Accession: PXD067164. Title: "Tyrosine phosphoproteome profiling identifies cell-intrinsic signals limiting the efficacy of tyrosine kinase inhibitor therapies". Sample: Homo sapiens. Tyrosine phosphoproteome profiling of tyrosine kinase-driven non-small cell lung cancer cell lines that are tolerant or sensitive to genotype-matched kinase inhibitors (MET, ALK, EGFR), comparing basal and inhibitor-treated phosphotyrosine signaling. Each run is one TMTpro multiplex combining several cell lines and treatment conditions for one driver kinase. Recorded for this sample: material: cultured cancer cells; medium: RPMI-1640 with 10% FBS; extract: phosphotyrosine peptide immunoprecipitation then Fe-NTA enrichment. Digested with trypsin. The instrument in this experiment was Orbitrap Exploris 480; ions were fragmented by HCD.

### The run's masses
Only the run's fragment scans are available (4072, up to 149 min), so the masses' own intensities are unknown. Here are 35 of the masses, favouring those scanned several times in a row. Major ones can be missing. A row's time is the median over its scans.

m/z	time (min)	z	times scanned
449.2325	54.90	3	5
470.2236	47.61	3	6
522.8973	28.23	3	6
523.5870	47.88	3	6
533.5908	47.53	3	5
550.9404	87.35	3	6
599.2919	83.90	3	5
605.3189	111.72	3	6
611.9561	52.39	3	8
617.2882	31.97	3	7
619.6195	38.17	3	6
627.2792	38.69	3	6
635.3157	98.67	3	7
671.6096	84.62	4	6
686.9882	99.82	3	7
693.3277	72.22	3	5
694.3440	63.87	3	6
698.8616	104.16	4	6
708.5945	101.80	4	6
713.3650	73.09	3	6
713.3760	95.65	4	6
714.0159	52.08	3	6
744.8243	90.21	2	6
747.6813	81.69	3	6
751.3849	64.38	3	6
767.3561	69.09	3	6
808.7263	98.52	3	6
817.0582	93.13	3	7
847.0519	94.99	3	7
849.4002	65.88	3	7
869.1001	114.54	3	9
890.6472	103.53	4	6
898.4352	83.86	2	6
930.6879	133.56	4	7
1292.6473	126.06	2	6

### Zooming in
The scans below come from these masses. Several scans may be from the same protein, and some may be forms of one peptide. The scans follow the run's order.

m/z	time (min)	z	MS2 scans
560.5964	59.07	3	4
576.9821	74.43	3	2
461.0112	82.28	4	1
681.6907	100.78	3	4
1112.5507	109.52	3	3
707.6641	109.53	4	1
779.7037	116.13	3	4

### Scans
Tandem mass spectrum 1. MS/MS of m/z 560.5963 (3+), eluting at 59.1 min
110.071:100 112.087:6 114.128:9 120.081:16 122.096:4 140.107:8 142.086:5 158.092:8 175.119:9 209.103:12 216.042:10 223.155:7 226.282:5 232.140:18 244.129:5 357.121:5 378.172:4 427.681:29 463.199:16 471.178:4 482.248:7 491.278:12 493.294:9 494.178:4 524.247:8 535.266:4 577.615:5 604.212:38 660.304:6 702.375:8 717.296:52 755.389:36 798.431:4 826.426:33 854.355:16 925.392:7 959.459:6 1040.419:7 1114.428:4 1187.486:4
Peptide call: [+304.2071]-STFDAHIY[+79.9663]EGR (prob. 99%)
Annotation:
- y1, 175.119
- y2, 232.140
- y4, 604.212
- y5, 717.296
- y6, 854.355
- y6(2+), 427.681
- y7, 925.392
- y7(2+), 463.199
- y8, 1040.419
- y9, 1187.486
- b2, 493.294
- b4, 755.389
- b5, 826.426
- b6(2+), 482.248
- b8(2+), 660.304
- y1-NH3, 158.092
- a5, 798.431
- int. AH, 209.103
- int. IY[+79.9663], 357.121
- int. HIY[+79.9663], 494.178
- immonium H, 110.071
- immonium R-NH3, 112.087
- immonium F, 120.081
- immonium Y(ph), 216.042

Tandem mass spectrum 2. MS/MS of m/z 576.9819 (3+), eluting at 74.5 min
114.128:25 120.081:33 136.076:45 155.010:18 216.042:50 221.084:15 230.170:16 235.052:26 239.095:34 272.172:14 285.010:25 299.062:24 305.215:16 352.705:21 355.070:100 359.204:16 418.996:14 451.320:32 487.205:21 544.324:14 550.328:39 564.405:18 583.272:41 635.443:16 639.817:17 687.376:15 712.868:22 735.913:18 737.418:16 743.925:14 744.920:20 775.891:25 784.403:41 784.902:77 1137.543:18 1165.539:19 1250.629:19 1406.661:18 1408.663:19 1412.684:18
Peptide call: [+304.2071]-GRGEY[+79.9663]FAIK[+304.2071] (prob. 98%)
Annotation:
- y1, 451.320
- y2, 564.405
- y3, 635.443
- b4(2+), 352.705
- b7, 1165.539
- b7(2+), 583.272
- b8(2+), 639.817
- b4-NH3, 687.376
- a7, 1137.543
- prec-H3PO4(3+), 544.324
- immonium F, 120.081
- immonium Y, 136.076
- immonium Y(ph), 216.042
- intact tag, 305.215

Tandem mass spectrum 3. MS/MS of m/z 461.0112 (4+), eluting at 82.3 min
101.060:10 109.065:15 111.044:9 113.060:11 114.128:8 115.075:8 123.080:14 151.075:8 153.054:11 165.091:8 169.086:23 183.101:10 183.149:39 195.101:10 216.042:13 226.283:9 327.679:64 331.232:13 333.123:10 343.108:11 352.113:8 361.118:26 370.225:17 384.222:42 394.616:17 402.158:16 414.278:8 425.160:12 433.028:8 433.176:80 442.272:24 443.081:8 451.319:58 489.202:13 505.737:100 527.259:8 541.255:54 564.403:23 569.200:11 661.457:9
Peptide call: [+304.2071]-HPDIY[+79.9663]AVPIK[+304.2071] (prob. 99%)
Annotation:
- y1, 451.319
- y2, 564.403
- y3, 661.457
- y3(2+), 331.232
- b1, 442.272
- b3(2+), 327.679
- b4(2+), 384.222
- b5(2+), 505.737
- b6(2+), 541.255
- a1, 414.278
- int. PDIY[+79.9663], 569.200
- immonium Y(ph), 216.042

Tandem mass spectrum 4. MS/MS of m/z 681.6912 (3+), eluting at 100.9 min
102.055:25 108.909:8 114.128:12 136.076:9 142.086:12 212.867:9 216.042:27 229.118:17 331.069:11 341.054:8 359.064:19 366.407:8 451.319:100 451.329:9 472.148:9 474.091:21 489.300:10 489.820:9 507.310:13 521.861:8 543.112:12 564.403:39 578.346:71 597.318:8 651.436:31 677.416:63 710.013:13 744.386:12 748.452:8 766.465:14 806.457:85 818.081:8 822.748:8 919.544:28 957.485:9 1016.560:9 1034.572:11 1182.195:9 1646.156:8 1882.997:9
Peptide call: [+304.2071]-TTAVEIDY[+79.9663]DSLK[+304.2071] (prob. 99%)
Annotation:
- y1, 451.319
- y2, 564.403
- y3, 651.436
- y4, 766.465
- b2, 507.310
- b3, 578.346
- b4, 677.416
- b5, 806.457
- b6, 919.544
- b7, 1034.572
- y4-H2O, 748.452
- b2-H2O, 489.300
- b7-H2O, 1016.560
- int. VE, 229.118
- int. DY[+79.9663]-CO, 331.069
- int. DY[+79.9663], 359.064
- int. IDY[+79.9663], 472.148
- int. DY[+79.9663]D, 474.091
- immonium E, 102.055
- immonium Y, 136.076
- immonium Y(ph), 216.042

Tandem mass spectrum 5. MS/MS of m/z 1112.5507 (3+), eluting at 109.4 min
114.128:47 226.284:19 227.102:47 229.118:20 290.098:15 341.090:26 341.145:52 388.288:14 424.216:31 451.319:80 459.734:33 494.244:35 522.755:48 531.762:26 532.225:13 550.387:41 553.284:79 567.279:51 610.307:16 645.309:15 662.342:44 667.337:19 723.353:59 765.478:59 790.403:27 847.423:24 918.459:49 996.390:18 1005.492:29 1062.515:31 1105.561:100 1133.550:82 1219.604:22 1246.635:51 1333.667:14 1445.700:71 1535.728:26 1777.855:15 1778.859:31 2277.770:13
Peptide call: [+304.2071]-GANDQGASGALSSDLELPENPY[+79.9663]SQVK[+304.2071] (prob. 99%)
Annotation:
- y1, 451.319
- y2, 550.387
- y4, 765.478
- y6, 1105.561
- y6(2+), 553.284
- y7, 1219.604
- y7(2+), 610.307
- y9, 1445.700
- y9(2+), 723.353
- b4, 662.342
- b5, 790.403
- b6, 847.423
- b7, 918.459
- b8, 1005.492
- b9, 1062.515
- b10, 1133.550
- b11, 1246.635
- b12, 1333.667
- b14, 1535.728
- b16, 1777.855
- int. PE, 227.102
- int. DL, 229.118
- int. SSD, 290.098
- int. PY[+79.9663], 341.090
- int. PEN, 341.145
- b16 13C, 1778.859

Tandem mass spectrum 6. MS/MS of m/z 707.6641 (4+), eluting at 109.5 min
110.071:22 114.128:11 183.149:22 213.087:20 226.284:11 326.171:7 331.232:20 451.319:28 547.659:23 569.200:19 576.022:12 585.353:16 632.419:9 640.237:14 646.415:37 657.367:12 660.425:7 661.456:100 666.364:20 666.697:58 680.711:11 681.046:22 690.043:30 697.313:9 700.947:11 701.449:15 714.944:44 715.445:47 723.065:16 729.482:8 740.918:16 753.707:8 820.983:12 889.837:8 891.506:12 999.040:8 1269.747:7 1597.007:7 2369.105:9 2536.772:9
Compared with scan 3, this peptide measures about 986.61 Da heavier. Shared peaks include scan 3's y1, y3 and y3(2+). Shifted by that mass, divided by the ion's charge: scan 3's b3(2+) to 820.983 (b9(2+) here), b5(2+) to 999.040 (b11(2+) here).
Peptide call: [+304.2071]-IEIAQK[+304.2071]HPDIY[+79.9663]AVPIK[+304.2071] (prob. 99%)
Annotation:
- y1, 451.319
- y3, 661.456
- y3(2+), 331.232
- b3, 660.425
- b6(2+), 646.415
- b7(2+), 714.944
- b9(2+), 820.983
- b9(3+), 547.659
- b10(3+), 585.353
- b11(2+), 999.040
- b11(3+), 666.364
- b12(3+), 690.043
- b13(3+), 723.065
- int. PD, 213.087
- int. PDI, 326.171
- int. PDIY[+79.9663], 569.200
- int. PDIY[+79.9663]A, 640.237
- immonium H, 110.071
- b7(2+) 13C, 715.445

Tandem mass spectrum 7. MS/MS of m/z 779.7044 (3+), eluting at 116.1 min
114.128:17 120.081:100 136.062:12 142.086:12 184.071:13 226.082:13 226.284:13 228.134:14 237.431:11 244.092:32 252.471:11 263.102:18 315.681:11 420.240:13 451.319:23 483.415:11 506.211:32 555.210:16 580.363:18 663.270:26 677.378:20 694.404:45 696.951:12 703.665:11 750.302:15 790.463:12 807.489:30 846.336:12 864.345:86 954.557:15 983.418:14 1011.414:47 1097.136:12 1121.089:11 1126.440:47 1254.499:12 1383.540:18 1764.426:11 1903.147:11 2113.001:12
Peptide call: [+304.2071]-DY[+79.9663]SNFDQEFLNEK[+304.2071] (prob. 99%)
Annotation:
- y1, 451.319
- y2, 580.363
- y3, 694.404
- y4, 807.489
- y5, 954.557
- b1, 420.240
- b2, 663.270
- b3, 750.302
- b4, 864.345
- b5, 1011.414
- b6, 1126.440
- b7, 1254.499
- b8, 1383.540
- y3-NH3, 677.378
- y4-NH3, 790.463
- b4-H2O, 846.336
- a5, 983.418
- int. LN, 228.134
- int. DQ, 244.092
- int. FD, 263.102
- immonium F, 120.081

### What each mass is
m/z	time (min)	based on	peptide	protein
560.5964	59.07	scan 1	[+304.2071]-STFDAHIY[+79.9663]EGR	PRKCD
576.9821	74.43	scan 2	[+304.2071]-GRGEY[+79.9663]FAIK[+304.2071]	PRKCD
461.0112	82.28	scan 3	[+304.2071]-HPDIY[+79.9663]AVPIK[+304.2071]	TJP2
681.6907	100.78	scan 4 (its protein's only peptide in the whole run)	[+304.2071]-TTAVEIDY[+79.9663]DSLK[+304.2071]	FYB1 (rests on one peptide)
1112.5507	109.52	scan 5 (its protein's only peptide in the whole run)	[+304.2071]-GANDQGASGALSSDLELPENPY[+79.9663]SQVK[+304.2071]	CGN (rests on one peptide)
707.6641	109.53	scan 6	[+304.2071]-IEIAQK[+304.2071]HPDIY[+79.9663]AVPIK[+304.2071]	TJP2
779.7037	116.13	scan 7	[+304.2071]-DY[+79.9663]SNFDQEFLNEK[+304.2071]	PRKCD

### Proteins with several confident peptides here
- Scans 1, 2 and 7: 3 peptides of Protein kinase C delta type (PRKCD, Q05655). These scans cover residues 57-67, 370-378 and 629-641 of its 676 residues.
- Scans 3 and 6: 2 peptides of Tight junction protein 2 (TJP2, Q9UDY2). These scans cover residues 1108-1123 of its 1190 residues.